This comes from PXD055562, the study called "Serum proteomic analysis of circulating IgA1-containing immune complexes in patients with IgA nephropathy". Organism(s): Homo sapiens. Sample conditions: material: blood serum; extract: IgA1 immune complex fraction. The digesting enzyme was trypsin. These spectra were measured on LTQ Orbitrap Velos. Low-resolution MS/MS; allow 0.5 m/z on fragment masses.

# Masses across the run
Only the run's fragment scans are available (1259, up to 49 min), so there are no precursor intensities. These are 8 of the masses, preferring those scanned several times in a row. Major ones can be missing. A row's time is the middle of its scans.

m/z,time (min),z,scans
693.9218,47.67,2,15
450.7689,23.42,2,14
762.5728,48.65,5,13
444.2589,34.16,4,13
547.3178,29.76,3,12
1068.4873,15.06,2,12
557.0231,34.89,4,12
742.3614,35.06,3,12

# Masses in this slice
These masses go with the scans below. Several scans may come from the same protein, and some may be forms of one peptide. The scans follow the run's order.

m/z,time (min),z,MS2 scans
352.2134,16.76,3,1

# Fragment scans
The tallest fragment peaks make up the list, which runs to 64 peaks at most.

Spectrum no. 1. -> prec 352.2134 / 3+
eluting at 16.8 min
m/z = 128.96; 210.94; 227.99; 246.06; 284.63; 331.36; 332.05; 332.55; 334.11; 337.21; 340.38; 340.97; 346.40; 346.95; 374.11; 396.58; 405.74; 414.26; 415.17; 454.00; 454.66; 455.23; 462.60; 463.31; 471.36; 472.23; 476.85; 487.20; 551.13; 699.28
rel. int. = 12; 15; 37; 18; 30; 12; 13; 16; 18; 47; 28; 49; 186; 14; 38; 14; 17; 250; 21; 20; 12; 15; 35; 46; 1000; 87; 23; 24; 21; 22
Fragment matches: 374.11 = y3 +INQ, 487.20 = y4 +L, 414.26 = y7++ +IIN, 227.99 = b2 +QV, 284.63 = b5++ +IIN, 346.40 = prec-H2O+++
Putative peptide: QVIINLINQ
Posterior probability: 80%
Close rivals: none

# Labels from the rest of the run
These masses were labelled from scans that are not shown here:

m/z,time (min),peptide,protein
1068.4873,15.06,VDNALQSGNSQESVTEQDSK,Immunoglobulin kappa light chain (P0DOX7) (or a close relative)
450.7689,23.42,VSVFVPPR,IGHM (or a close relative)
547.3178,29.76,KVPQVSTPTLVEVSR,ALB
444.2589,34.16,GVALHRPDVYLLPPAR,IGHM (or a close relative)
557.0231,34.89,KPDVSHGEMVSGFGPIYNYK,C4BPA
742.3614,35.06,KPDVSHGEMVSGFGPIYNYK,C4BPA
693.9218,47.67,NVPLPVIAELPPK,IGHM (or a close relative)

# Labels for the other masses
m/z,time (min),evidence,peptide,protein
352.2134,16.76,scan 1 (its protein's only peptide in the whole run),QVIINLINQ (uncertain),"SACM1L, if the peptide is right (rests on one peptide)"
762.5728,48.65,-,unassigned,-